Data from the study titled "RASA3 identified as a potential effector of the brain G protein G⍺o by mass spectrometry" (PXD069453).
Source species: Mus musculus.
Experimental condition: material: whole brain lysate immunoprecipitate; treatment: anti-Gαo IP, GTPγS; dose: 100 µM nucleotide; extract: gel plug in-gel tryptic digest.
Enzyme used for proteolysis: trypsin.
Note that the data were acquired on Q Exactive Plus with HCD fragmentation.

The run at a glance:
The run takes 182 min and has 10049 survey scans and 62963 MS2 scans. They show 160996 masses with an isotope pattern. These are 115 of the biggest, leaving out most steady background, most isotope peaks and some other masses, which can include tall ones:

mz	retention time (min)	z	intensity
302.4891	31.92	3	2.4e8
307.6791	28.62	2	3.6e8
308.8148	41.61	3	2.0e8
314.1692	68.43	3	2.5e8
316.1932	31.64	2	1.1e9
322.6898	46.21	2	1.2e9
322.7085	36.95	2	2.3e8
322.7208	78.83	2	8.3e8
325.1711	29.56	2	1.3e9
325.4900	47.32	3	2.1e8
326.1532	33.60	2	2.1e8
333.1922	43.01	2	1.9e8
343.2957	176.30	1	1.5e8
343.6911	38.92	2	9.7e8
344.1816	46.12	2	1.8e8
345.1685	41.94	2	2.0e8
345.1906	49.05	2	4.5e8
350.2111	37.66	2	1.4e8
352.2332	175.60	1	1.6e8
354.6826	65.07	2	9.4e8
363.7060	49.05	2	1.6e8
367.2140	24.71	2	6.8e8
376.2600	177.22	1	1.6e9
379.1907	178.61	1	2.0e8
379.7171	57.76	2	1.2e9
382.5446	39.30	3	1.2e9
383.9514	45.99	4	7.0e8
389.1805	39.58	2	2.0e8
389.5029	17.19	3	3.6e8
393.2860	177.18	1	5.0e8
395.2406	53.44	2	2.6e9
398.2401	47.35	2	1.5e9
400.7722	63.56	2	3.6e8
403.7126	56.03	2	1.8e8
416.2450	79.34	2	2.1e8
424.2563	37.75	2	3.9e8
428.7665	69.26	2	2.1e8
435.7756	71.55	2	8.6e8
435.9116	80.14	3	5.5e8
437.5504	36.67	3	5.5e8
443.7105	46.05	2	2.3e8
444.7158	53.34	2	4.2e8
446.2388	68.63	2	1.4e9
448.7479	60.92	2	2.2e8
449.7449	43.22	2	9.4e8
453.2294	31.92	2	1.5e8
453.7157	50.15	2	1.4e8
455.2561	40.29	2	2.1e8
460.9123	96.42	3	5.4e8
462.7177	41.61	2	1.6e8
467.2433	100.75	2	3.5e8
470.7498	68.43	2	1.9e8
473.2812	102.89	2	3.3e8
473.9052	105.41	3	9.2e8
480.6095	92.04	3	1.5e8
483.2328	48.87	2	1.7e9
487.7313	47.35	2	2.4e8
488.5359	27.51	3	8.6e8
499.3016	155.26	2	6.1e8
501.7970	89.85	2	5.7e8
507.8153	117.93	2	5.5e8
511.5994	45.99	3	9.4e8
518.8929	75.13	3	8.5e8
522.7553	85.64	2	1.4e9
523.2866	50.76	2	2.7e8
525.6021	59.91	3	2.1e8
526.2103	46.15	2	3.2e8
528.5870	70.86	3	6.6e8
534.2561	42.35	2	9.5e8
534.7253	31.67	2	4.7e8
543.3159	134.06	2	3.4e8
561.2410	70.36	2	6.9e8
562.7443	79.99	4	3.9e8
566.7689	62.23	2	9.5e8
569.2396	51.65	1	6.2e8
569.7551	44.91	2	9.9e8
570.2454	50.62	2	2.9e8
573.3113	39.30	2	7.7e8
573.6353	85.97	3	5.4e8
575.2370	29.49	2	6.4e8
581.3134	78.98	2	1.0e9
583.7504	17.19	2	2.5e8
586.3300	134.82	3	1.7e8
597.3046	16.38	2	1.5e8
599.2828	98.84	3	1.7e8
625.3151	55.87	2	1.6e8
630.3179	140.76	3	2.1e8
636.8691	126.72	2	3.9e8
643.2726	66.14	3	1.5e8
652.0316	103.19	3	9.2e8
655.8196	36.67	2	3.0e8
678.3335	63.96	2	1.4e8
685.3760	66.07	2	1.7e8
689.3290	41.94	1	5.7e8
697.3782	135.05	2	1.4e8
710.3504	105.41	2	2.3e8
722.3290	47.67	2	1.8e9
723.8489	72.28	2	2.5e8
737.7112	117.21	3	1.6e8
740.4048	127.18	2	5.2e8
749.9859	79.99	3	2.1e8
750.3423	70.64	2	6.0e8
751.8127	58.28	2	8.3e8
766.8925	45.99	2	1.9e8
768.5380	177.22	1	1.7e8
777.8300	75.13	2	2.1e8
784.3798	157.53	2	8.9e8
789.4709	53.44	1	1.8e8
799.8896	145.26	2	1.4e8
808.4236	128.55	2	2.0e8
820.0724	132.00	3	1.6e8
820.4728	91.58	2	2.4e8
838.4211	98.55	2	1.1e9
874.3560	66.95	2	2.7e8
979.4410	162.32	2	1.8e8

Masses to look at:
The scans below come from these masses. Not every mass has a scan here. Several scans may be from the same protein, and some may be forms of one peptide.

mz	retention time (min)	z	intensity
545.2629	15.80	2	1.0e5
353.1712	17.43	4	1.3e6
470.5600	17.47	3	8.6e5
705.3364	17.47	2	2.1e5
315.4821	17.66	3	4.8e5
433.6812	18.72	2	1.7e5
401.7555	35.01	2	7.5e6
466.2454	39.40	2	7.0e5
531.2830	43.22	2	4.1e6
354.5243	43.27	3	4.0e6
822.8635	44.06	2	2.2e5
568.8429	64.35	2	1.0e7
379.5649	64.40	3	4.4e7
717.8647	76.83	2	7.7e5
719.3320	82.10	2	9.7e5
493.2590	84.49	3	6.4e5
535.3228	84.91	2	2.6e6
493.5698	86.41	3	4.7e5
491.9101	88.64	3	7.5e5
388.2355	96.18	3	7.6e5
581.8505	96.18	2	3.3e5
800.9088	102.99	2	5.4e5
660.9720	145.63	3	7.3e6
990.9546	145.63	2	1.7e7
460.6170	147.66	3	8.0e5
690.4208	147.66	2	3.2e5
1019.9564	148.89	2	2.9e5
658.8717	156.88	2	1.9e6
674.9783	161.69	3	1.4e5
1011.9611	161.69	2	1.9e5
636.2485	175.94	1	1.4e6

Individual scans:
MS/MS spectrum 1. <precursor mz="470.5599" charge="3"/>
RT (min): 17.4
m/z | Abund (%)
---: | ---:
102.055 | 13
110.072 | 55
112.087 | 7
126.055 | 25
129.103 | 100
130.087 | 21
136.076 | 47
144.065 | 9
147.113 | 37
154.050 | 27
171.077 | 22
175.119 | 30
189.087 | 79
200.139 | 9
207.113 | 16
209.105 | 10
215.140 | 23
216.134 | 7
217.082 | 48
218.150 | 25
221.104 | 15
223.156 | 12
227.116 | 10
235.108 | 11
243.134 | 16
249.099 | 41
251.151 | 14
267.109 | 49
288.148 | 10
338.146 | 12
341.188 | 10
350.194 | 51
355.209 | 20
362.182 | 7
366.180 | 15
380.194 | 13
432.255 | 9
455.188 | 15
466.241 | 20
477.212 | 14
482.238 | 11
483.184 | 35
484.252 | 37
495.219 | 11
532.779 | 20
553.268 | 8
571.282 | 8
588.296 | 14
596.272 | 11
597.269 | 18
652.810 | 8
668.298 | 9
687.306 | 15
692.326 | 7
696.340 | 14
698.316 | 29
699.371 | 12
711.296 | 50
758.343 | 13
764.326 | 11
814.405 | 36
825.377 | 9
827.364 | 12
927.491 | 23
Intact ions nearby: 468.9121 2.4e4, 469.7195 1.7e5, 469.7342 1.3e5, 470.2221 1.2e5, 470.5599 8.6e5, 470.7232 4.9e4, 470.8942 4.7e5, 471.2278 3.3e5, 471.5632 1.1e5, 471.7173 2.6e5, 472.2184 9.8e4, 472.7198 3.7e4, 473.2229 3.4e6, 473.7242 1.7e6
Explained peaks: 147.113 -> y1, 218.150 -> y2, 355.209 -> y3, 484.252 -> y4, 350.194 -> y6 2+, 814.405 -> y7, 927.491 -> y8, 532.779 -> y9 2+, 217.082 -> b2, 483.184 -> b4, 596.272 -> b5, 711.296 -> b6, 129.103 -> y1-H2O, 130.087 -> y1-NH3, 200.139 -> y2-H2O, 466.241 -> y4-H2O, 341.188 -> y6-H2O 2+, 588.296 -> y10-H2O 2+, 652.810 -> y11-H2O 2+, 189.087 -> a2, 455.188 -> a4, 209.105 -> internal HA, 216.134 -> internal SK, 223.156 -> internal HI-CO, 249.099 -> internal EH-H2O, 251.151 -> internal HI, 267.109 -> internal EH, 338.146 -> internal EHA, 362.182 -> internal EHI-H2O, 366.180 -> internal HID, 380.194 -> internal EHI, 482.238 -> internal SKEH, 495.219 -> internal EHID, 102.055 -> E immonium, 110.072 -> H immonium
Suggested sequence: SEEHIDSKEHAK [0.99]
From: Microtubule-associated protein 2 (Map2, P20357)

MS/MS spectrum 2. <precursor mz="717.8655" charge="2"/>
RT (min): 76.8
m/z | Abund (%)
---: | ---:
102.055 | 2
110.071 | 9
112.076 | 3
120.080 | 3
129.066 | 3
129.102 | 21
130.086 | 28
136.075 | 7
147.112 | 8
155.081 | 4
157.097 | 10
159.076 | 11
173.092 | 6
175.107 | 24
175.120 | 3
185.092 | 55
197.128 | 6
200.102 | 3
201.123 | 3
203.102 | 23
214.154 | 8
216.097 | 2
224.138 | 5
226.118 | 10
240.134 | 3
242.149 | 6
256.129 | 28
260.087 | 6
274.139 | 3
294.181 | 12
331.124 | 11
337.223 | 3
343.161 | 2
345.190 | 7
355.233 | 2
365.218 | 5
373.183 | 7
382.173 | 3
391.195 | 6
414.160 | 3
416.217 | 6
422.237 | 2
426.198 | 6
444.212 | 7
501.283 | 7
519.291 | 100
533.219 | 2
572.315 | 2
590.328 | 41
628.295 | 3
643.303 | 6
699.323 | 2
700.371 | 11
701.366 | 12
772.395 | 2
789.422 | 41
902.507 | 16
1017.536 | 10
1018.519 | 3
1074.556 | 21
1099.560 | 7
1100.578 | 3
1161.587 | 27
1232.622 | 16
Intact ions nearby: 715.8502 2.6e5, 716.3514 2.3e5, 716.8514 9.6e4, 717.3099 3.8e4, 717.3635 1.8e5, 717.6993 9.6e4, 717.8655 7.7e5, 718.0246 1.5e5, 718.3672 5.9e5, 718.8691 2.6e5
Explained peaks: 147.112 -> y1, 294.181 -> y2, 365.218 -> y3, 422.237 -> y4, 519.291 -> y5, 590.328 -> y6, 789.422 -> y8, 902.507 -> y9, 1017.536 -> y10, 1074.556 -> y11, 1161.587 -> y12, 1232.622 -> y13, 203.102 -> b2, 274.139 -> b3, 533.219 -> b6, 129.102 -> y1-H2O, 130.086 -> y1-NH3, 701.366 -> y7-NH3, 772.395 -> y8-NH3, 185.092 -> b2-H2O, 256.129 -> b3-H2O, 343.161 -> b4-H2O, 628.295 -> b7-H2O, 699.323 -> b8-H2O, 175.107 -> a2, 129.066 -> internal GA, 155.081 -> internal PG, 159.076 -> internal AS, 173.092 -> internal TA, 200.102 -> internal AQ, 216.097 -> internal ASG, 226.118 -> internal APG, 260.087 -> internal SGD, 331.124 -> internal ASGD, 120.080 -> F immonium
Suggested sequence: TTASGDLAQAPGAFK [0.99]
From: a variant or close relative of Microtubule-associated protein 2 (Map2, P20357)

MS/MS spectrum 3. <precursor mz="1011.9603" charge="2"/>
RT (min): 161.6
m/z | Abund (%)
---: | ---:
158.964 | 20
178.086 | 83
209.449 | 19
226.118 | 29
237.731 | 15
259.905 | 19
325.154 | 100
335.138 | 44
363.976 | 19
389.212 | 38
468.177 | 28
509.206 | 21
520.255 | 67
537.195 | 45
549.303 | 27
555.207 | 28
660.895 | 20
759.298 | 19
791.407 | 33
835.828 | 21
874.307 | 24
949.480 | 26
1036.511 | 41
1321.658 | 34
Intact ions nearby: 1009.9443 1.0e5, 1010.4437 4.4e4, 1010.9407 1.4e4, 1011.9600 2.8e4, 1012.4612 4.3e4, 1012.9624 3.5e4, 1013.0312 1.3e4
Explained peaks: 389.212 -> y4, 520.255 -> y5, 791.407 -> y8, 949.480 -> y10, 1036.511 -> y11, 1321.658 -> y14, 468.177 -> b3, 555.207 -> b4, 759.298 -> b6, 335.138 -> b2-H2O, 537.195 -> b4-H2O, 178.086 -> a1, 325.154 -> a2
Suggested sequence: [Acetyl]-YFDSFGDLSSASAIMGNAK [0.90]
From: Hemoglobin subunit beta-1 (Hbb-b1, P02088) (or a close relative)

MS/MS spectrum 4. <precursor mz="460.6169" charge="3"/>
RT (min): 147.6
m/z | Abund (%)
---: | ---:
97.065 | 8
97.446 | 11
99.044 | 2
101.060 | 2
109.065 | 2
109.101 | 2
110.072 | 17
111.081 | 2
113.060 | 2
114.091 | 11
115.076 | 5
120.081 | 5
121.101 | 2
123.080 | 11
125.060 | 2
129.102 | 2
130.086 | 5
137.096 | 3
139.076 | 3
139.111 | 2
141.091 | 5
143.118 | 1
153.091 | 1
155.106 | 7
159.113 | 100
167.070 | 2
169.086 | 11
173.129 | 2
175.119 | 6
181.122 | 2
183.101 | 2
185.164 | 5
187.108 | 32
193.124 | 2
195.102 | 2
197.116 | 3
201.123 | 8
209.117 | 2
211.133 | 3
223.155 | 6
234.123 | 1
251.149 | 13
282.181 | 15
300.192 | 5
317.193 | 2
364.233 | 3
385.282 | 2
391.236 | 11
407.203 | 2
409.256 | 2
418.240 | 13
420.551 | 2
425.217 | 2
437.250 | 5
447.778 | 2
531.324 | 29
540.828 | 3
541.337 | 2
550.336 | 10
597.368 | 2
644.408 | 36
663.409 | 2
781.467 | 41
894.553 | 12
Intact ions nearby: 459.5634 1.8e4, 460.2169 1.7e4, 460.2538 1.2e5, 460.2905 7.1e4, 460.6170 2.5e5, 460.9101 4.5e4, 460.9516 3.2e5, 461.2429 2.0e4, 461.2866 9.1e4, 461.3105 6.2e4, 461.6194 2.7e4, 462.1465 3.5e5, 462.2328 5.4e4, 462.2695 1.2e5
Explained peaks: 175.119 -> y1, 317.193 -> y3, 418.240 -> y4, 531.324 -> y5, 644.408 -> y6, 781.467 -> y7, 391.236 -> y7 2+, 894.553 -> y8, 447.778 -> y8 2+, 540.828 -> y10 2+, 597.368 -> y11 2+, 187.108 -> b2, 300.192 -> b3, 282.181 -> b3-H2O, 159.113 -> a2, 173.129 -> internal IS-CO, 201.123 -> internal IS, 223.155 -> internal IH-CO, 251.149 -> internal IH, 364.233 -> internal IHL, 437.250 -> internal SVIH, 110.072 -> H immonium
Suggested sequence: SVISVIHLITAAR [0.99]
From: CDP-diacylglycerol--inositol 3-phosphatidyltransferase (Cdipt, Q8VDP6)

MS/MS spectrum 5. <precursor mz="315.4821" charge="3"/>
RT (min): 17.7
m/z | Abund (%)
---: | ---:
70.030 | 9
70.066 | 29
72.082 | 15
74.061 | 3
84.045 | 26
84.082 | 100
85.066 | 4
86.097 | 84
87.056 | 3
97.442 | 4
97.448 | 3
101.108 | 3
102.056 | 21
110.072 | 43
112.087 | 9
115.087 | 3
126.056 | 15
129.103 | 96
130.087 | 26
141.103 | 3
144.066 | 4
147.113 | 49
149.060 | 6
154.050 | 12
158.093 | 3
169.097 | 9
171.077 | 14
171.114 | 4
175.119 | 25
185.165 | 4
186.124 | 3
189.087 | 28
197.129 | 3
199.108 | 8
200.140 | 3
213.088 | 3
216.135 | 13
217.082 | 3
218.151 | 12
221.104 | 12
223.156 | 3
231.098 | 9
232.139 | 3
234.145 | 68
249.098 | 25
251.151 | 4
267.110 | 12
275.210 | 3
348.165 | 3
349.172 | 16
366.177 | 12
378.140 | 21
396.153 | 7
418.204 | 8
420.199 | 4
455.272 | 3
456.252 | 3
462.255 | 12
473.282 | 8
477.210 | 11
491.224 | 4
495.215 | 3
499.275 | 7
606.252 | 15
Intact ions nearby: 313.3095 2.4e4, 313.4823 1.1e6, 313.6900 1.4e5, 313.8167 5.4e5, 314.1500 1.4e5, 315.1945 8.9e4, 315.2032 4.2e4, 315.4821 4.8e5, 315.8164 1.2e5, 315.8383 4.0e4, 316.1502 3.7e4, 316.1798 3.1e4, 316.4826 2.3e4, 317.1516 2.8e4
Against scan 1, the neutral mass is about 465.23 Da lighter. Recurring here: scan 1's b2 and y1. Moved by the same mass: scan 1's y7 to 349.172 (y3 here), y8 to 462.255 (y4 here).
Explained peaks: 147.113 -> y1, 74.061 -> y1 2+, 234.145 -> y2, 349.172 -> y3, 462.255 -> y4, 217.082 -> b2, 129.103 -> y1-H2O, 130.087 -> y1-NH3, 216.135 -> y2-H2O, 420.199 -> y7-H2O 2+, 189.087 -> a2, 366.177 -> internal HID, 378.140 -> internal EEH-H2O, 396.153 -> internal EEH, 84.045 -> E-H2O immonium, 84.082 -> K-NH3 immonium, 86.097 -> L/I immonium, 101.108 -> K immonium, 102.056 -> E immonium, 110.072 -> H immonium
Suggested sequence: SEEHIDSK [0.98]
From: Microtubule-associated protein 2 (Map2, P20357)

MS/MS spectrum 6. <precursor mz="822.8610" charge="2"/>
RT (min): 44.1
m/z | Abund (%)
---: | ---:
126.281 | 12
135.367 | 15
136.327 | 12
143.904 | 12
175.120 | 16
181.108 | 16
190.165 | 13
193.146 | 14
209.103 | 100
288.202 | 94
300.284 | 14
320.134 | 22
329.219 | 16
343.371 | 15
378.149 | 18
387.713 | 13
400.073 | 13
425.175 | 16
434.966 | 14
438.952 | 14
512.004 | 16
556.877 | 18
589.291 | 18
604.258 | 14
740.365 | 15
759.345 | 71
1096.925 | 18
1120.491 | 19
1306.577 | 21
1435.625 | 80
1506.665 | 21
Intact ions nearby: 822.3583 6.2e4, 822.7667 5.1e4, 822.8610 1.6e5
Explained peaks: 175.120 -> y1, 288.202 -> y2, 589.291 -> y5, 1120.491 -> y10, 1306.577 -> y12, 1435.625 -> y13, 1506.665 -> y14, 209.103 -> b2, 425.175 -> b4, 320.134 -> b3-H2O, 181.108 -> a2
Suggested sequence: HAESVETEGDGEDLR as its M+1 isotope [0.99]
From: RWD domain-containing protein 2A (Rwdd2a, Q9D9S3)

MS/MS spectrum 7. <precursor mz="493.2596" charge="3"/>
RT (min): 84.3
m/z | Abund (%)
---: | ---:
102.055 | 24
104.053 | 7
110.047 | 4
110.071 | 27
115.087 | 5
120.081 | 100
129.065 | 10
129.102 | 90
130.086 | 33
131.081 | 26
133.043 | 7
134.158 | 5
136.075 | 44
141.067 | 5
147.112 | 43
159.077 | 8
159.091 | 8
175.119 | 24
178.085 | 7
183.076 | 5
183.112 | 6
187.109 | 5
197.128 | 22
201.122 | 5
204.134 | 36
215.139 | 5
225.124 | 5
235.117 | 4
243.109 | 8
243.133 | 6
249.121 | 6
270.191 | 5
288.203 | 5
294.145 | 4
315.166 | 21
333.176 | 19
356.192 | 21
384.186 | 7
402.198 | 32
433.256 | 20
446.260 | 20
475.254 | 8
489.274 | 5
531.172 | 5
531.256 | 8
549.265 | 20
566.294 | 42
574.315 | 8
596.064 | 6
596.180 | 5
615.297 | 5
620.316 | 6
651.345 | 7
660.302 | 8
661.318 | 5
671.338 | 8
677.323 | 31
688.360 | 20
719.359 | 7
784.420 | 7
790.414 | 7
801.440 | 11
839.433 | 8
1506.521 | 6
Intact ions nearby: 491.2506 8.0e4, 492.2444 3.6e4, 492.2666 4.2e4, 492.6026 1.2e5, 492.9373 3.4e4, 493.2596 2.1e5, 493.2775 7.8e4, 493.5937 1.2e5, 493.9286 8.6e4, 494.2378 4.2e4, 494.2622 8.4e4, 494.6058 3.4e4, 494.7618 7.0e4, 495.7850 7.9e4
Explained peaks: 147.112 -> y1, 204.134 -> y2, 333.176 -> y3, 446.260 -> y4, 574.315 -> y5, 688.360 -> y6, 801.440 -> y7, 402.198 -> b4, 549.265 -> b5, 677.323 -> b6, 790.414 -> b7, 129.102 -> y1-H2O, 130.086 -> y1-NH3, 187.109 -> y2-NH3, 315.166 -> y3-H2O, 671.338 -> y6-NH3, 784.420 -> y7-NH3, 384.186 -> b4-H2O, 531.256 -> b5-H2O, 660.302 -> b6-NH3, 131.081 -> internal GT-CO, 141.067 -> internal GT-H2O, 159.077 -> internal GT, 215.139 -> internal LE-CO, 225.124 -> internal LE-H2O, 243.109 -> internal NQ, 243.133 -> internal LE, 356.192 -> internal QLN, 102.055 -> E immonium, 120.081 -> F immonium
Suggested sequence: KGTDFQLNQLEGK [0.99]
From: Serotransferrin (Tf, Q921I1)

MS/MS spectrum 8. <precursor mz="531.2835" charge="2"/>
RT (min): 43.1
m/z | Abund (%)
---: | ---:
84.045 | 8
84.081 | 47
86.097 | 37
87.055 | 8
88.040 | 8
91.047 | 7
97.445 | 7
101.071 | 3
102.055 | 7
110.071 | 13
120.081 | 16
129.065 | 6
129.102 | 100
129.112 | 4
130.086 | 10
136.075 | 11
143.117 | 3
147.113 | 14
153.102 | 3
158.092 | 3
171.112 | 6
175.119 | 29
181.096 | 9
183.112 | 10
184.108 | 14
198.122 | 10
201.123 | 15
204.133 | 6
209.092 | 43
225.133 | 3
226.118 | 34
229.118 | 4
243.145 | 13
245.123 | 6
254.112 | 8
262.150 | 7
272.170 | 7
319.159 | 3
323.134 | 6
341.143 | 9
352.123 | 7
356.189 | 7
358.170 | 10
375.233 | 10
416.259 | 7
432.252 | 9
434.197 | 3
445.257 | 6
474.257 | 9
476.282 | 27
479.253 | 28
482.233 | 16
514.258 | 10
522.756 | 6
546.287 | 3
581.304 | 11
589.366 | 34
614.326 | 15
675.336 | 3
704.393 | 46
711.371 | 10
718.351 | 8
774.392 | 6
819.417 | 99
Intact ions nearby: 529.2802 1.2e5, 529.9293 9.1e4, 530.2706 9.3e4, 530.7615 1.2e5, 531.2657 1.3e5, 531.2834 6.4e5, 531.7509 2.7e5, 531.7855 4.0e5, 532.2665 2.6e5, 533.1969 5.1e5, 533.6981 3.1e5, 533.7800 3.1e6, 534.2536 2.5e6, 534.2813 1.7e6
Explained peaks: 175.119 -> y1, 262.150 -> y2, 375.233 -> y3, 476.282 -> y4, 589.366 -> y5, 704.393 -> y6, 819.417 -> y7, 474.257 -> y8 2+, 243.145 -> b2, 358.170 -> b3, 158.092 -> y1-NH3, 245.123 -> y2-NH3, 225.133 -> b2-H2O, 226.118 -> b2-NH3, 341.143 -> b3-NH3, 87.055 -> a1, 183.112 -> internal LS-H2O, 201.123 -> internal LS, 229.118 -> internal DL, 84.081 -> K-NH3 immonium, 86.097 -> L/I immonium, 88.040 -> D immonium, 129.112 -> R immonium
Suggested sequence: NKDDLTLSR [0.99]
From: Microtubule-associated protein 2 (Map2, P20357)

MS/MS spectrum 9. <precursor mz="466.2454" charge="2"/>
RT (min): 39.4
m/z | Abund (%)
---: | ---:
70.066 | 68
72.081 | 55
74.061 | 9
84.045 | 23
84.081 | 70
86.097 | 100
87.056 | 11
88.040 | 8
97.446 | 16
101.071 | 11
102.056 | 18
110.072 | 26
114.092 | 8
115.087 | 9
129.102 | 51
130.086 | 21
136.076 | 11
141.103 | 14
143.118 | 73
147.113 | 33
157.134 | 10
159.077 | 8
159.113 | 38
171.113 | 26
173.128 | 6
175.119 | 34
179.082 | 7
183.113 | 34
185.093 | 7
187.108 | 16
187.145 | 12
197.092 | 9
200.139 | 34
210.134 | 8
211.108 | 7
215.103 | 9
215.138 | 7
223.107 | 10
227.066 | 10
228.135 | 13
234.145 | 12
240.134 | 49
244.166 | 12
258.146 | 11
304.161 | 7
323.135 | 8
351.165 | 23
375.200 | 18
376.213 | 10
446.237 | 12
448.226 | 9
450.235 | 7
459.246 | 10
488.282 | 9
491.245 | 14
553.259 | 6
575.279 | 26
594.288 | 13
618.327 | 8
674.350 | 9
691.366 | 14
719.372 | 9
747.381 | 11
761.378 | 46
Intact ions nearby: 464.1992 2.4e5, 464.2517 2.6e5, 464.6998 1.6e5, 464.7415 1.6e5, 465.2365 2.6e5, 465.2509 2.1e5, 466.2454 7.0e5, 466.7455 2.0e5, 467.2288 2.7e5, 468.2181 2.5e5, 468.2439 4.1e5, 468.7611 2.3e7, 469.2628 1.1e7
Explained peaks: 175.119 -> y1, 304.161 -> y2, 375.200 -> y3, 446.237 -> y4, 575.279 -> y5, 674.350 -> y6, 761.378 -> y7, 171.113 -> b2, 258.146 -> b3, 240.134 -> b3-H2O, 143.118 -> a2, 72.081 -> V immonium, 84.045 -> E-H2O immonium, 102.056 -> E immonium
Suggested sequence: AVSVEAAER [0.99]
From: SRC kinase signaling inhibitor 1 (Srcin1, Q9QWI6)

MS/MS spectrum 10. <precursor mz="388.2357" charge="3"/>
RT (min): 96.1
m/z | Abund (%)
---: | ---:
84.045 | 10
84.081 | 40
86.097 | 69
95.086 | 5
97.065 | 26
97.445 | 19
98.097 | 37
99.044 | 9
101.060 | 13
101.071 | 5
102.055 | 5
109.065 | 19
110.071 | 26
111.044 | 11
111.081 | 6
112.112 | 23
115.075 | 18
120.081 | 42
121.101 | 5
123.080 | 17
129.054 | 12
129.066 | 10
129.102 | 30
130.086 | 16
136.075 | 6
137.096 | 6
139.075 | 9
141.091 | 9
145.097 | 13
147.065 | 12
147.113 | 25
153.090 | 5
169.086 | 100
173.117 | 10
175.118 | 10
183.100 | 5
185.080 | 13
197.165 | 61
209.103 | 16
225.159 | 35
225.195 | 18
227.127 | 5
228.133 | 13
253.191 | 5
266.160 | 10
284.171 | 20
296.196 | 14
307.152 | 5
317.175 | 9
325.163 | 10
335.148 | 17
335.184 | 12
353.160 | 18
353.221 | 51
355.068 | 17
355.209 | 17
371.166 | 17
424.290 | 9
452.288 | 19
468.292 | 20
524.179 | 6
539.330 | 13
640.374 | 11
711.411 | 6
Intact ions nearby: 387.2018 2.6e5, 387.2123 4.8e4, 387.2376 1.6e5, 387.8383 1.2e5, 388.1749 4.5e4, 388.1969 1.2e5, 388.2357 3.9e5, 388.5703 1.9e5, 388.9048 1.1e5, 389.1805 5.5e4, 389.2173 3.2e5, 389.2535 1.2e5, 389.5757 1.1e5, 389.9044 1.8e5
Explained peaks: 147.113 -> y1, 284.171 -> y2, 355.209 -> y3, 468.292 -> y4, 539.330 -> y5, 640.374 -> y6, 711.411 -> y7, 225.159 -> b2, 296.196 -> b3, 353.221 -> b4, 452.288 -> b5, 129.102 -> y1-H2O, 130.086 -> y1-NH3, 266.160 -> y2-H2O, 98.097 -> a1, 197.165 -> a2, 424.290 -> a5, 228.133 -> internal VAG, 84.081 -> K-NH3 immonium, 86.097 -> L/I immonium, 110.071 -> H immonium
Suggested sequence: [Delta:H(2)C(2)]-VVAGVATALAHK [0.90]
From: Hemoglobin subunit beta-1 (Hbb-b1, P02088) (or a close relative)

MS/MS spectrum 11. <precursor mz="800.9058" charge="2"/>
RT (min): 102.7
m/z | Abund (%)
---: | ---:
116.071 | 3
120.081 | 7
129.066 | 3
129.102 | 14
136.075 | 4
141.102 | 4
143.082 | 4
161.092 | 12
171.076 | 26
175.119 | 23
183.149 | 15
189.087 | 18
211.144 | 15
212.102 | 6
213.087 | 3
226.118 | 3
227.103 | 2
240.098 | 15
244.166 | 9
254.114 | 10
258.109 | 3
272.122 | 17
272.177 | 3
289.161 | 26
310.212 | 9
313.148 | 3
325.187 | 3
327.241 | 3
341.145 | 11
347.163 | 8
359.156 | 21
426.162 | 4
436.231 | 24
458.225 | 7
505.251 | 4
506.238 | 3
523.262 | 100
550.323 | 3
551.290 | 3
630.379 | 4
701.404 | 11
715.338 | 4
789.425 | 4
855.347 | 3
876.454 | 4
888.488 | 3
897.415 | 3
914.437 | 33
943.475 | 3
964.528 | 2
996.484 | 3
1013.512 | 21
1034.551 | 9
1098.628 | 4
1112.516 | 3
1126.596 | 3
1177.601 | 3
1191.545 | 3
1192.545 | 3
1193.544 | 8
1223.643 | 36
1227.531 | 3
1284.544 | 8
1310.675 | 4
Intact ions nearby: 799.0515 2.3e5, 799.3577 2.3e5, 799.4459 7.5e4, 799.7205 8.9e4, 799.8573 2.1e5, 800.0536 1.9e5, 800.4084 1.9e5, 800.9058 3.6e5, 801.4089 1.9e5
Explained peaks: none made
Suggested sequence: not identified

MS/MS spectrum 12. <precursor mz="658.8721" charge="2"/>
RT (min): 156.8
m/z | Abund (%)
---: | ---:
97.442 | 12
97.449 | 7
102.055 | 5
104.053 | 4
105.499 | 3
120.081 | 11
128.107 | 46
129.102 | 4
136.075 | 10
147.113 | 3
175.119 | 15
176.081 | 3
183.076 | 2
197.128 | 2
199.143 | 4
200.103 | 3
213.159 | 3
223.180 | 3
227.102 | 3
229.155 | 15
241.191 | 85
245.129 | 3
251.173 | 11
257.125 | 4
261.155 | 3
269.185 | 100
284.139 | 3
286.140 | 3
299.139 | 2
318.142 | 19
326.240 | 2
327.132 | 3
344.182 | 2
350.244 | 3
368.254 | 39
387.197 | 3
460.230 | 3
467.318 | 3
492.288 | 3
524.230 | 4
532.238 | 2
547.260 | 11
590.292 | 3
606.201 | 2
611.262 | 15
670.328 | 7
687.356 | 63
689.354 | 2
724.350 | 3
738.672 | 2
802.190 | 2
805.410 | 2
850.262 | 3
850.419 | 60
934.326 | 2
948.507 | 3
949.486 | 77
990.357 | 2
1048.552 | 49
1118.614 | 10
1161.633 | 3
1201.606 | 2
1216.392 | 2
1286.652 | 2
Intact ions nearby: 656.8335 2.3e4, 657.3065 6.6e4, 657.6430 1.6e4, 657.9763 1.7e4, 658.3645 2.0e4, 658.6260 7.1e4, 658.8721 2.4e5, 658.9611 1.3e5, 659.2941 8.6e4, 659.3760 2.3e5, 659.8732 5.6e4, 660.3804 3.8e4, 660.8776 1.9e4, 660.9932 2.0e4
Explained peaks: 175.119 -> y1, 687.356 -> y5, 344.182 -> y5 2+, 850.419 -> y6, 949.486 -> y7, 1048.552 -> y8, 1161.633 -> y9, 269.185 -> b2, 368.254 -> b3, 467.318 -> b4, 387.197 -> y3-NH3, 670.328 -> y5-NH3, 251.173 -> b2-H2O, 350.244 -> b3-H2O, 128.107 -> a1, 241.191 -> a2, 199.143 -> internal VV, 213.159 -> internal LV, 284.139 -> internal PW, 136.075 -> Y immonium
Suggested sequence: [Acetyl]-LLVVYPWTQR [0.80]
From: Hemoglobin subunit beta-1 (Hbb-b1, P02088) (or a close relative), if the peptide is right

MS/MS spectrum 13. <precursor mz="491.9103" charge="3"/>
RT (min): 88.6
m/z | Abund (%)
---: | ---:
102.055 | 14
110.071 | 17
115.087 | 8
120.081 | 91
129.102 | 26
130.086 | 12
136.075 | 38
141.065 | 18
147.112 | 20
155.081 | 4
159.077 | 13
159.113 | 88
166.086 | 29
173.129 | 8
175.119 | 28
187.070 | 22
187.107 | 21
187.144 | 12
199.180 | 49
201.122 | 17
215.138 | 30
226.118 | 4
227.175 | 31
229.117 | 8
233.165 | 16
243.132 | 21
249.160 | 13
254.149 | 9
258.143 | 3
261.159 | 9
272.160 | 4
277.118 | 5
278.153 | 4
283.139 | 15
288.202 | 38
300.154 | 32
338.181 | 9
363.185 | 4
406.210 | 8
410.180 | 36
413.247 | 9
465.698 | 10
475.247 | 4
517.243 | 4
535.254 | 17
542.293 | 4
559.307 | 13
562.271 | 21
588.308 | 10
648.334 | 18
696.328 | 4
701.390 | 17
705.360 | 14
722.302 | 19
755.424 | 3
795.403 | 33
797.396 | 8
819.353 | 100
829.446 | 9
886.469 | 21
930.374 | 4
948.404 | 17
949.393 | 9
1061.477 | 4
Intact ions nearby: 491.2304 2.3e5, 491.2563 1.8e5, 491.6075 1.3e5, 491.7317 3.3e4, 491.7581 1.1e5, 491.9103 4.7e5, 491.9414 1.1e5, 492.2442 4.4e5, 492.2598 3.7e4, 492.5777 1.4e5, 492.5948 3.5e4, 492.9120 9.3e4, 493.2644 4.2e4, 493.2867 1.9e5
Explained peaks: 175.119 -> y1, 338.181 -> y2, 562.271 -> y4, 722.302 -> y5, 819.353 -> y6, 410.180 -> y6 2+, 948.404 -> y7, 1061.477 -> y8, 187.070 -> b2, 300.154 -> b3, 465.698 -> y7-H2O 2+, 159.077 -> a2, 272.160 -> a3, 102.055 -> E immonium, 110.071 -> H immonium, 136.075 -> Y immonium
Suggested sequence: ADLLLEPC[Carbamidomethyl]SHYR [0.99]
From: Myosin-14 (Myh14, Q6URW6)

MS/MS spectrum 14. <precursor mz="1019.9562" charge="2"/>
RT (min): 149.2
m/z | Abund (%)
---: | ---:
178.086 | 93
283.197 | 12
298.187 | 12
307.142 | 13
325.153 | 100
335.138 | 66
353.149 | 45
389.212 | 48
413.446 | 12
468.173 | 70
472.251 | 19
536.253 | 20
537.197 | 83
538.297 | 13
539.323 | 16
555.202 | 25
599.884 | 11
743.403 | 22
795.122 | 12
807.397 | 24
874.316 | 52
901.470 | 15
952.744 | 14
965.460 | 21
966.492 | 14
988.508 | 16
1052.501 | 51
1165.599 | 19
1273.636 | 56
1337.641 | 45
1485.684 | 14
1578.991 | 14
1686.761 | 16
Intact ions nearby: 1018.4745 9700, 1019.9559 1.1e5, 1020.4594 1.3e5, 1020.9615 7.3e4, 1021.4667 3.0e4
Against scan 3, this peptide measures about 15.99 Da heavier. The peaks in common include that scan's b3, b4 and y4. Moved by the same mass: scan 3's y5 to 536.253, y8 to 807.397, y10 to 965.460, y11 to 1052.501, y14 to 1337.641.
Explained peaks: 389.212 -> y4, 536.253 -> y5, 807.397 -> y8, 965.460 -> y10, 1052.501 -> y11, 1165.599 -> y12, 1337.641 -> y14, 1686.761 -> y17, 353.149 -> b2, 468.173 -> b3, 555.202 -> b4, 874.316 -> b7, 472.251 -> y5-CH4SO, 743.403 -> y8-CH4SO, 901.470 -> y10-CH4SO, 988.508 -> y11-CH4SO, 1273.636 -> y14-CH4SO, 335.138 -> b2-H2O, 537.197 -> b4-H2O, 178.086 -> a1, 325.153 -> a2
Suggested sequence: [Acetyl]-YFDSFGDLSSASAIM[Oxidation]GNAK [0.85]
From: Hemoglobin subunit beta-1 (Hbb-b1, P02088) (or a close relative)

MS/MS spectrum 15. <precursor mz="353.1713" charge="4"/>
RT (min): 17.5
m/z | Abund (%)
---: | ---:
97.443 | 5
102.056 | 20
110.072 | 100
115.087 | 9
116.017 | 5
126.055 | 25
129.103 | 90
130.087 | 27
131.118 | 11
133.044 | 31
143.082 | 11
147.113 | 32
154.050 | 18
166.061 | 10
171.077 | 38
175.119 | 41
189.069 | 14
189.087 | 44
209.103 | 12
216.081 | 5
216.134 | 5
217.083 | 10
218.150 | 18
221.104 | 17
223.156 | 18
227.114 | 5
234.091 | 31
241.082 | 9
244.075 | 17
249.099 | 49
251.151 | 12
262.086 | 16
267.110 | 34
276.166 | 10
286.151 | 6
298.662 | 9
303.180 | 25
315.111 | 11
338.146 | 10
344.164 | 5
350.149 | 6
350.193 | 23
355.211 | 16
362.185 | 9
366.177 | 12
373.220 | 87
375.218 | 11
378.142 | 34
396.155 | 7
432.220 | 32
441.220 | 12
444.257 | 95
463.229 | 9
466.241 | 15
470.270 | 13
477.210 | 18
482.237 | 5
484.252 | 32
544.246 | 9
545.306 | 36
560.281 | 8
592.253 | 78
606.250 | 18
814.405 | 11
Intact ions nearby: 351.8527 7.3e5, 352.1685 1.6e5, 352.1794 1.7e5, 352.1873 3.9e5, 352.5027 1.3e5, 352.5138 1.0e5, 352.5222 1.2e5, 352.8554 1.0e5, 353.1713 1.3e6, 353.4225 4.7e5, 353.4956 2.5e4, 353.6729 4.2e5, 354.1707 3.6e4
The same neutral mass as scan 1, in a different charge state and at about the same time. Recurring here: scan 1's b2, y1, y2, y3, y4, y6 2+ and y7.
Explained peaks: 147.113 -> y1, 218.150 -> y2, 355.211 -> y3, 484.252 -> y4, 350.193 -> y6 2+, 814.405 -> y7, 217.083 -> b2, 129.103 -> y1-H2O, 130.087 -> y1-NH3, 466.241 -> y4-H2O, 189.087 -> a2, 338.146 -> internal EHA, 366.177 -> internal HID, 378.142 -> internal EEH-H2O, 396.155 -> internal EEH, 482.237 -> internal SKEH, 102.056 -> E immonium, 110.072 -> H immonium
Suggested sequence: SEEHIDSKEHAK [0.99]
From: Microtubule-associated protein 2 (Map2, P20357)

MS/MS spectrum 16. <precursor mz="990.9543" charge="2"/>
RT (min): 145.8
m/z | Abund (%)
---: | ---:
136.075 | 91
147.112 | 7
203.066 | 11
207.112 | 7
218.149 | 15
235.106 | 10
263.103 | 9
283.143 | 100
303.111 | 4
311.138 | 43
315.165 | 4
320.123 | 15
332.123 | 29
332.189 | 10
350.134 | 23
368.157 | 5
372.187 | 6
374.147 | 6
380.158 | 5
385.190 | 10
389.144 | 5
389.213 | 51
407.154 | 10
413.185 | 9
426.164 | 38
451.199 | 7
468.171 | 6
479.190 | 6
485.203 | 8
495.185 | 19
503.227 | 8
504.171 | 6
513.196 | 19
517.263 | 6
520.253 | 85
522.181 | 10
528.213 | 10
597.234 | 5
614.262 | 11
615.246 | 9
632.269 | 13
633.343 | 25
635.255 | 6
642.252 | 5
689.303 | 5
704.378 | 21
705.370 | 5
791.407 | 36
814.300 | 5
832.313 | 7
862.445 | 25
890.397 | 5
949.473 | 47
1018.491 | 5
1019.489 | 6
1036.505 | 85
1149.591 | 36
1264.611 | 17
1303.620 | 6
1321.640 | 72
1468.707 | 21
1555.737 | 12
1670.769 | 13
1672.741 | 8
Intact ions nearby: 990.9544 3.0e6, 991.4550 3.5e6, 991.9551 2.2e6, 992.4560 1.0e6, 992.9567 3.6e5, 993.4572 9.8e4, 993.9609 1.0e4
Relative to scan 3, the neutral mass is about 42.01 Da lighter. Recurring here: that scan's y4, y5, y8, y10, y11 and y14. Moved by the same mass: that scan's b3 to 426.164, b4 to 513.196.
Explained peaks: 147.112 -> y1, 218.149 -> y2, 332.189 -> y3, 389.213 -> y4, 520.253 -> y5, 633.343 -> y6, 704.378 -> y7, 791.407 -> y8, 862.445 -> y9, 949.473 -> y10, 1036.505 -> y11, 1149.591 -> y12, 1264.611 -> y13, 1321.640 -> y14, 1468.707 -> y15, 1555.737 -> y16, 1670.769 -> y17, 311.138 -> b2, 426.164 -> b3, 513.196 -> b4, 832.313 -> b7, 315.165 -> y3-NH3, 372.187 -> y4-NH3, 503.227 -> y5-NH3, 1018.491 -> y11-H2O, 1303.620 -> y14-H2O, 495.185 -> b4-H2O, 642.252 -> b5-H2O, 814.300 -> b7-H2O, 283.143 -> a2, 485.203 -> a4, 203.066 -> internal DS, 207.112 -> internal SF-CO, 235.106 -> internal SF, 263.103 -> internal FD, 303.111 -> internal MGN, 320.123 -> internal FGD, 332.123 -> internal FDS-H2O, 350.134 -> internal FDS, 374.147 -> internal MGNA, 407.154 -> internal DSFG, 136.075 -> Y immonium
Suggested sequence: YFDSFGDLSSASAIMGNAK [0.99]
From: Hemoglobin subunit beta-1 (Hbb-b1, P02088) (or a close relative)

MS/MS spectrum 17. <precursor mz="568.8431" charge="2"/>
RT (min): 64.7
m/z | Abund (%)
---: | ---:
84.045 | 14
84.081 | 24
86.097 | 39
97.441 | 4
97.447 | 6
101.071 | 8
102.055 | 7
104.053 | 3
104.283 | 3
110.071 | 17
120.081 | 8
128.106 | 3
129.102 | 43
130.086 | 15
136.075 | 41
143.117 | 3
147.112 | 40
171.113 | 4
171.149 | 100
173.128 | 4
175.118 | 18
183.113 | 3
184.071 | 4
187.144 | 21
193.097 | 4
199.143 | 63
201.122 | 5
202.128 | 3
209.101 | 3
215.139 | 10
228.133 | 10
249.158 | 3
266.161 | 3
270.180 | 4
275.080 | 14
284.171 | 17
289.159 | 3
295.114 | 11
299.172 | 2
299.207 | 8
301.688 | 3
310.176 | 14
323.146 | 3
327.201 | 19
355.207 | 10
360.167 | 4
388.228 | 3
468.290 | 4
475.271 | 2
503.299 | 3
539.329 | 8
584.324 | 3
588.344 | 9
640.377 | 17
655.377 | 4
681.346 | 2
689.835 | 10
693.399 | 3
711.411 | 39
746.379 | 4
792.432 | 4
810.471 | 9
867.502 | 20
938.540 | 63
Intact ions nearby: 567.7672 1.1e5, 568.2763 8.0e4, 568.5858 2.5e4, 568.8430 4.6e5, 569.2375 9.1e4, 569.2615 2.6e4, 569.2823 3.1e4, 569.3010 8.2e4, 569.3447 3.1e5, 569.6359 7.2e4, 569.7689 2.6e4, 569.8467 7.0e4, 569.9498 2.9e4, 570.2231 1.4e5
Compared with scan 10, the neutral mass is about 26.01 Da lighter. The peaks in common include that scan's y1, y2, y3, y4, y5, y6 and y7. Shifted by that mass: scan 10's b2 to 199.143, b3 to 270.180, b4 to 327.201.
Explained peaks: 147.112 -> y1, 284.171 -> y2, 355.207 -> y3, 468.290 -> y4, 539.329 -> y5, 640.377 -> y6, 711.411 -> y7, 867.502 -> y9, 938.540 -> y10, 199.143 -> b2, 270.180 -> b3, 327.201 -> b4, 129.102 -> y1-H2O, 130.086 -> y1-NH3, 266.161 -> y2-H2O, 693.399 -> y7-H2O, 171.149 -> a2, 299.207 -> a4, 143.117 -> internal VA-CO, 171.113 -> internal VA, 209.101 -> internal AH, 228.133 -> internal VAG, 299.172 -> internal AGVA, 84.081 -> K-NH3 immonium, 86.097 -> L/I immonium, 110.071 -> H immonium
Suggested sequence: VVAGVATALAHK [0.99]
From: Hemoglobin subunit beta-1 (Hbb-b1, P02088) (or a close relative)

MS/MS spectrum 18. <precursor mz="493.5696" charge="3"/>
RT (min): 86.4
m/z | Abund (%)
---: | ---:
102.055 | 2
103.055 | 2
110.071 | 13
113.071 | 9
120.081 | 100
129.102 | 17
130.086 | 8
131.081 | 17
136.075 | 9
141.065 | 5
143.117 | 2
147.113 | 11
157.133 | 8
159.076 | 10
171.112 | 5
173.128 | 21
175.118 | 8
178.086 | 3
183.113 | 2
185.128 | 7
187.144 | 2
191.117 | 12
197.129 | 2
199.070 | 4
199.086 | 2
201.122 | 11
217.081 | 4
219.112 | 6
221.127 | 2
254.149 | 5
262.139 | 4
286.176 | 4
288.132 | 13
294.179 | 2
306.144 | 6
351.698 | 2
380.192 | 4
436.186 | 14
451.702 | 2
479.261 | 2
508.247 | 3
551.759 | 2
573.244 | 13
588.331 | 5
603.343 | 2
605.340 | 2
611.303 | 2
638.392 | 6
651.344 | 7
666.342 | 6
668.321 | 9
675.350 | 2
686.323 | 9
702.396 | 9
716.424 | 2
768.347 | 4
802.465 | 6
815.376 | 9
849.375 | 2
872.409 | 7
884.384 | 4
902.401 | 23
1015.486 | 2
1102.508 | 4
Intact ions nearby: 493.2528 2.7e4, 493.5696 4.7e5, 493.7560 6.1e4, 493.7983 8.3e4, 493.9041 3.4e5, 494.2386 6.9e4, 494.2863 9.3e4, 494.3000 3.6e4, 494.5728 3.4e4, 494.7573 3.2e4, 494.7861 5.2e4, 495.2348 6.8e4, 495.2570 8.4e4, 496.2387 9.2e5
Explained peaks: 147.113 -> y1, 262.139 -> y2, 436.186 -> y3, 573.244 -> y4, 686.323 -> y5, 815.376 -> y6, 902.401 -> y7, 451.702 -> y7 2+, 1015.486 -> y8, 508.247 -> y8 2+, 1102.508 -> y9, 551.759 -> y9 2+, 159.076 -> b2, 306.144 -> b3, 129.102 -> y1-H2O, 130.086 -> y1-NH3, 668.321 -> y5-H2O, 884.384 -> y7-H2O, 141.065 -> b2-H2O, 288.132 -> b3-H2O, 131.081 -> a2, 173.128 -> internal SL-CO, 183.113 -> internal SL-H2O, 191.117 -> internal FA-CO, 199.070 -> internal SE-H2O, 201.122 -> internal SL, 217.081 -> internal SE, 219.112 -> internal FA, 380.192 -> internal ELH, 102.055 -> E immonium, 110.071 -> H immonium, 120.081 -> F immonium
Suggested sequence: GTFASLSELHC[Propionamide]DK [0.90]
From: Hemoglobin subunit beta-1 (Hbb-b1, P02088) (or a close relative)

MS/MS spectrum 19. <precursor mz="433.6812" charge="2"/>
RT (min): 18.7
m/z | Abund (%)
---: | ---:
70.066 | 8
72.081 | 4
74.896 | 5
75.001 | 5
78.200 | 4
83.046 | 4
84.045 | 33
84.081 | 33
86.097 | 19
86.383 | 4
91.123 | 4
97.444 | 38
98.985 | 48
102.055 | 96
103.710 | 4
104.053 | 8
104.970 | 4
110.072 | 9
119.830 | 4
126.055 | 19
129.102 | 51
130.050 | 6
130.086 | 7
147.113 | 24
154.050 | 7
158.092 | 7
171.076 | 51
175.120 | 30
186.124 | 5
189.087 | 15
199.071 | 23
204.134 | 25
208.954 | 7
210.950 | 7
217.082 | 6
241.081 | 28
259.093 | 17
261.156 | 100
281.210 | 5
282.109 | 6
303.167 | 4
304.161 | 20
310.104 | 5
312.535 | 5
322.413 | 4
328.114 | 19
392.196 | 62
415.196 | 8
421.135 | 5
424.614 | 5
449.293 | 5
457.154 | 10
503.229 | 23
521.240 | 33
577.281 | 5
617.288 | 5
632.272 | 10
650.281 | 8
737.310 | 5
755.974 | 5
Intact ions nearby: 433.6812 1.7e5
Explained peaks: 147.113 -> y1, 204.134 -> y2, 261.156 -> y3, 392.196 -> y4, 521.240 -> y5, 650.281 -> y6, 737.310 -> y7, 217.082 -> b2, 129.102 -> y1-H2O, 130.086 -> y1-NH3, 186.124 -> y2-H2O, 503.229 -> y5-H2O, 632.272 -> y6-H2O, 199.071 -> b2-H2O, 328.114 -> b3-H2O, 457.154 -> b4-H2O, 102.055 -> a1, 189.087 -> a2, 241.081 -> internal EE-H2O, 259.093 -> internal EE, 84.045 -> E-H2O immonium, 84.081 -> K-NH3 immonium, 104.053 -> M immonium
Suggested sequence: ESEEMGGK [0.99]
From: Microtubule-associated protein 2 (Map2, P20357)

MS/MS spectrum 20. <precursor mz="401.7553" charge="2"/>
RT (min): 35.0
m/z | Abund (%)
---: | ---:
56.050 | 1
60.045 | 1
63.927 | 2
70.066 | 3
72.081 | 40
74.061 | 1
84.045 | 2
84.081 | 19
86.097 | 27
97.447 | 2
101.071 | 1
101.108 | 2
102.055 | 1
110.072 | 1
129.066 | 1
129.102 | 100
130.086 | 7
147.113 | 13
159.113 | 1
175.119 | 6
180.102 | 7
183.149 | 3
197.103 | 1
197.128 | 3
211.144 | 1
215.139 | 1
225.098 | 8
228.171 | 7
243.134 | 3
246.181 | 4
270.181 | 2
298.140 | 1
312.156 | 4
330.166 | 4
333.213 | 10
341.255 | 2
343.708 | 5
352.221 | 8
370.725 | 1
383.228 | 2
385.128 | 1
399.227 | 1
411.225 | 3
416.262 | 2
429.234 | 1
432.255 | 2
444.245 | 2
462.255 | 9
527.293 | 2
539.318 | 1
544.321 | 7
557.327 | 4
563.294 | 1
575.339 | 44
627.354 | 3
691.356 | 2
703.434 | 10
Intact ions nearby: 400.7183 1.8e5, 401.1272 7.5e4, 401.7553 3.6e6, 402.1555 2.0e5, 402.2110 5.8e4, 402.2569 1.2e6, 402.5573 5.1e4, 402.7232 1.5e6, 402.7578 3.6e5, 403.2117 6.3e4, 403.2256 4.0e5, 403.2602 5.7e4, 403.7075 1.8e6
Explained peaks: 147.113 -> y1, 246.181 -> y2, 333.213 -> y3, 462.255 -> y4, 575.339 -> y5, 703.434 -> y6, 352.221 -> y6 2+, 228.171 -> b2, 341.255 -> b3, 557.327 -> b5, 129.102 -> y1-H2O, 130.086 -> y1-NH3, 444.245 -> y4-H2O, 343.708 -> y6-NH3 2+, 211.144 -> b2-NH3, 539.318 -> b5-H2O, 215.139 -> internal IE-CO, 243.134 -> internal IE, 312.156 -> internal IES-H2O, 330.166 -> internal IES, 429.234 -> internal IESV, 60.045 -> S immonium, 72.081 -> V immonium, 84.045 -> E-H2O immonium, 84.081 -> K-NH3 immonium, 86.097 -> L/I immonium, 101.108 -> K immonium, 102.055 -> E immonium
Suggested sequence: VKIESVK [0.90]

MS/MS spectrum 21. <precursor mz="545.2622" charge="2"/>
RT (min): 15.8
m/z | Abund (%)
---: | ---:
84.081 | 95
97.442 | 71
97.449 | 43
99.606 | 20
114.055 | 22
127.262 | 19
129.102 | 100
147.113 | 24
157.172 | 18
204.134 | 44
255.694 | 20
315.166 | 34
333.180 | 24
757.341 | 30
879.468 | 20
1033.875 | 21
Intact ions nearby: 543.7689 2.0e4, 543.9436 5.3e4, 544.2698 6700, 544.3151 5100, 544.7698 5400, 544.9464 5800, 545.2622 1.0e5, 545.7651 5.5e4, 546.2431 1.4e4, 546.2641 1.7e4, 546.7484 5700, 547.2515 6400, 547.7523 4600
Explained peaks: 147.113 -> y1, 204.134 -> y2, 333.180 -> y3, 114.055 -> b1, 757.341 -> b6, 129.102 -> y1-H2O, 315.166 -> y3-H2O, 84.081 -> K-NH3 immonium
Suggested sequence: [Acetyl]-ADERKDEGK [0.99]
From: Microtubule-associated protein 2 (Map2, P20357)

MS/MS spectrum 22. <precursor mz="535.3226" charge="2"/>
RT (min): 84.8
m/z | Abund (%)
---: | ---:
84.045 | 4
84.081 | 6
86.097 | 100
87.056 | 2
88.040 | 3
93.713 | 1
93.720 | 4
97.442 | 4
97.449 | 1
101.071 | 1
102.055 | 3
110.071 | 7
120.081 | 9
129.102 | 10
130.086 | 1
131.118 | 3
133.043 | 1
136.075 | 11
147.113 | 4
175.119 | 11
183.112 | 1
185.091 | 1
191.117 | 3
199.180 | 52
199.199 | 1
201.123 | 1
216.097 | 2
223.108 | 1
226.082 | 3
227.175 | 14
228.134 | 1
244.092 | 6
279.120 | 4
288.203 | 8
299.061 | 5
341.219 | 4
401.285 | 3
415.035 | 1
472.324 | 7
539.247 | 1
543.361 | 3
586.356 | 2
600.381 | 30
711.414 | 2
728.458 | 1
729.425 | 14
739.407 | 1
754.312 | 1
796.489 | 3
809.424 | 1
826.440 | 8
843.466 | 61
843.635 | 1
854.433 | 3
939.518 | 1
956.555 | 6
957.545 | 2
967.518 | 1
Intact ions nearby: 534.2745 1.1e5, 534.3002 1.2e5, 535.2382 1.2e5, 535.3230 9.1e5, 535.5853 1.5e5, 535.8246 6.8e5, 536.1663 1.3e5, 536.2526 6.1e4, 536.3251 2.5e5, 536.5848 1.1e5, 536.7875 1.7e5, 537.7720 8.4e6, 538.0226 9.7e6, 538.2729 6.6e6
Explained peaks: 175.119 -> y1, 288.203 -> y2, 401.285 -> y3, 472.324 -> y4, 543.361 -> y5, 600.381 -> y6, 729.425 -> y7, 843.466 -> y8, 956.555 -> y9, 227.175 -> b2, 341.219 -> b3, 711.414 -> y7-H2O, 826.440 -> y8-NH3, 939.518 -> y9-NH3, 199.180 -> a2, 216.097 -> internal NE-CO, 226.082 -> internal NE-H2O, 228.134 -> internal IN, 244.092 -> internal NE, 84.045 -> E-H2O immonium, 86.097 -> L/I immonium, 87.056 -> N immonium, 102.055 -> E immonium
Suggested sequence: IINEGAAILR [0.99]
From: Serine/threonine-protein phosphatase 2B catalytic subunit beta isoform (Ppp3cb, P48453)

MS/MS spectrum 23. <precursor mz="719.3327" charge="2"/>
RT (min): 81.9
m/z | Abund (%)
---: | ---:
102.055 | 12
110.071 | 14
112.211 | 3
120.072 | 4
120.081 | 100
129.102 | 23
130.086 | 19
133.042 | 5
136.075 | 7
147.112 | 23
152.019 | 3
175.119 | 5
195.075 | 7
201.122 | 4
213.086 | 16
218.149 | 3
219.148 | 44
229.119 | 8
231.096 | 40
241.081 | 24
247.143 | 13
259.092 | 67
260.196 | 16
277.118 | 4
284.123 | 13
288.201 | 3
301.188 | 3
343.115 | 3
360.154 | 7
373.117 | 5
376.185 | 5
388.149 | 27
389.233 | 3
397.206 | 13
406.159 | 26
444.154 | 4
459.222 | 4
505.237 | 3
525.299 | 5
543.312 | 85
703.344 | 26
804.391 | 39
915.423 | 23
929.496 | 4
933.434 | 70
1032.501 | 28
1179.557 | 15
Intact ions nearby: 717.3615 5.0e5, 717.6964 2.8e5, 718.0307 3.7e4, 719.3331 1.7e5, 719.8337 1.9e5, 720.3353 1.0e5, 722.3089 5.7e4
Explained peaks: 147.112 -> y1, 260.196 -> y2, 389.233 -> y3, 543.312 -> y5, 703.344 -> y6, 804.391 -> y7, 933.434 -> y8, 1032.501 -> y9, 1179.557 -> y10, 259.092 -> b2, 406.159 -> b3, 129.102 -> y1-H2O, 130.086 -> y1-NH3, 525.299 -> y5-H2O, 915.423 -> y8-H2O, 241.081 -> b2-H2O, 388.149 -> b3-H2O, 102.055 -> a1, 231.096 -> a2, 201.122 -> internal VE-CO, 219.148 -> internal FV-CO, 229.119 -> internal VE, 247.143 -> internal FV, 277.118 -> internal EF, 284.123 -> internal PGE, 376.185 -> internal EFV, 397.206 -> internal PGEL, 444.154 -> internal C[Carbamidomethyl]PGE, 120.081 -> F immonium, 133.042 -> C(cam) immonium
Suggested sequence: EEFVETC[Carbamidomethyl]PGELK [0.99]
From: Microtubule-associated protein 2 (Map2, P20357)

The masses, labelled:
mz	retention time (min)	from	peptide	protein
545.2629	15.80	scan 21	[Acetyl]-ADERKDEGK	Map2
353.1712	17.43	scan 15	SEEHIDSKEHAK	Map2
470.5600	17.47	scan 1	SEEHIDSKEHAK	Map2
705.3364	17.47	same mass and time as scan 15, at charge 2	SEEHIDSKEHAK	Map2
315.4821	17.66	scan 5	SEEHIDSK	Map2
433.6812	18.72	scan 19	ESEEMGGK	Map2
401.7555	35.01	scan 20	VKIESVK	-
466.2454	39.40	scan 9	AVSVEAAER	Srcin1
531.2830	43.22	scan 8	NKDDLTLSR	Map2
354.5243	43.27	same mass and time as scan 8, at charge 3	NKDDLTLSR	Map2
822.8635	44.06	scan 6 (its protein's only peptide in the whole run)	HAESVETEGDGEDLR as its M+1 isotope	Rwdd2a (rests on one peptide)
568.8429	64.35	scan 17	VVAGVATALAHK	Hbb-b1 (or a close relative)
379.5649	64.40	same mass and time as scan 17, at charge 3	VVAGVATALAHK	Hbb-b1 (or a close relative)
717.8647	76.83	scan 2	TTASGDLAQAPGAFK	a variant or close relative of Map2
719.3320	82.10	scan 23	EEFVETC[Carbamidomethyl]PGELK	Map2
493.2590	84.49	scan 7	KGTDFQLNQLEGK	Tf
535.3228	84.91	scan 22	IINEGAAILR	Ppp3cb
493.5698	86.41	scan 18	GTFASLSELHC[Propionamide]DK	Hbb-b1 (or a close relative)
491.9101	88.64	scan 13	ADLLLEPC[Carbamidomethyl]SHYR	Myh14
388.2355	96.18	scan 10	[Delta:H(2)C(2)]-VVAGVATALAHK	Hbb-b1 (or a close relative)
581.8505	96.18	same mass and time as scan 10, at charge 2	[Delta:H(2)C(2)]-VVAGVATALAHK	Hbb-b1 (or a close relative)
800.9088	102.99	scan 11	unknown	-
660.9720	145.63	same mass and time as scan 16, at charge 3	YFDSFGDLSSASAIMGNAK	Hbb-b1 (or a close relative)
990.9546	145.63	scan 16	YFDSFGDLSSASAIMGNAK	Hbb-b1 (or a close relative)
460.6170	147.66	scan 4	SVISVIHLITAAR	Cdipt
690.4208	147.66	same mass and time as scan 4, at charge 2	SVISVIHLITAAR	Cdipt
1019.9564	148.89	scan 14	[Acetyl]-YFDSFGDLSSASAIM[Oxidation]GNAK	Hbb-b1 (or a close relative)
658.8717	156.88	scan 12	[Acetyl]-LLVVYPWTQR (uncertain)	Hbb-b1 (or a close relative), if the peptide is right
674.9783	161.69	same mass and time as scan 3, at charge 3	[Acetyl]-YFDSFGDLSSASAIMGNAK	Hbb-b1 (or a close relative)
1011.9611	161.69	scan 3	[Acetyl]-YFDSFGDLSSASAIMGNAK	Hbb-b1 (or a close relative)
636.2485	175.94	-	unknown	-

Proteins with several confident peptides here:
- Scans 1, 2, 5, 8, 15, 19, 21 and 23: 7 peptides of Microtubule-associated protein 2 (Map2, P20357) or of its close relatives.
- Scans 3, 10, 14, 16, 17 and 18: 3 peptides of Hemoglobin subunit beta-1 (Hbb-b1, P02088). These scans cover residues 42-60, 84-96 and 134-145 of its 147 residues. 2 of the peptides could also come from a close relative. Scan 12 may belong here too.